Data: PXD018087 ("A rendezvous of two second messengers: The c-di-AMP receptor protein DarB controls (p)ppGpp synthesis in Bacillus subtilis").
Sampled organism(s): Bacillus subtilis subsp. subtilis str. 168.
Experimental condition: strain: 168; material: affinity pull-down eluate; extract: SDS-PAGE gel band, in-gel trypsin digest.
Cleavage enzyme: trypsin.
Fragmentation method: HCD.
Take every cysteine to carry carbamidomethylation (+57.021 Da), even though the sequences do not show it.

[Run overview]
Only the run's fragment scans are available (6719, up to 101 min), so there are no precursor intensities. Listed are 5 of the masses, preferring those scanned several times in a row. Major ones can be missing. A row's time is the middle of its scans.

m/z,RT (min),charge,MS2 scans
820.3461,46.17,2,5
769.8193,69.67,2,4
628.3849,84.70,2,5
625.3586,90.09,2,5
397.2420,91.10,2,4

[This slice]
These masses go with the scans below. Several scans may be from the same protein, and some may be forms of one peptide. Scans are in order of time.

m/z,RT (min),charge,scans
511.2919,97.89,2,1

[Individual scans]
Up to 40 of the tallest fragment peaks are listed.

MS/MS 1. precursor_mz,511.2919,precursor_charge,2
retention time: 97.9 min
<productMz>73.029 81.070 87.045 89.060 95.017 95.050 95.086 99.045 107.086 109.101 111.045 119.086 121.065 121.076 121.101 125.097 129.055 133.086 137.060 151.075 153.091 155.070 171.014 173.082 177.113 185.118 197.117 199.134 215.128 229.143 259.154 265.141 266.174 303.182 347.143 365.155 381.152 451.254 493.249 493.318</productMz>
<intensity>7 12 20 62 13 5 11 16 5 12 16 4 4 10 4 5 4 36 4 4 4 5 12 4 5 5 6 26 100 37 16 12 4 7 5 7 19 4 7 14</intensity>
Assignment: unassigned

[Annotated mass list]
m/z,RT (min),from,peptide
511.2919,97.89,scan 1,unlabelled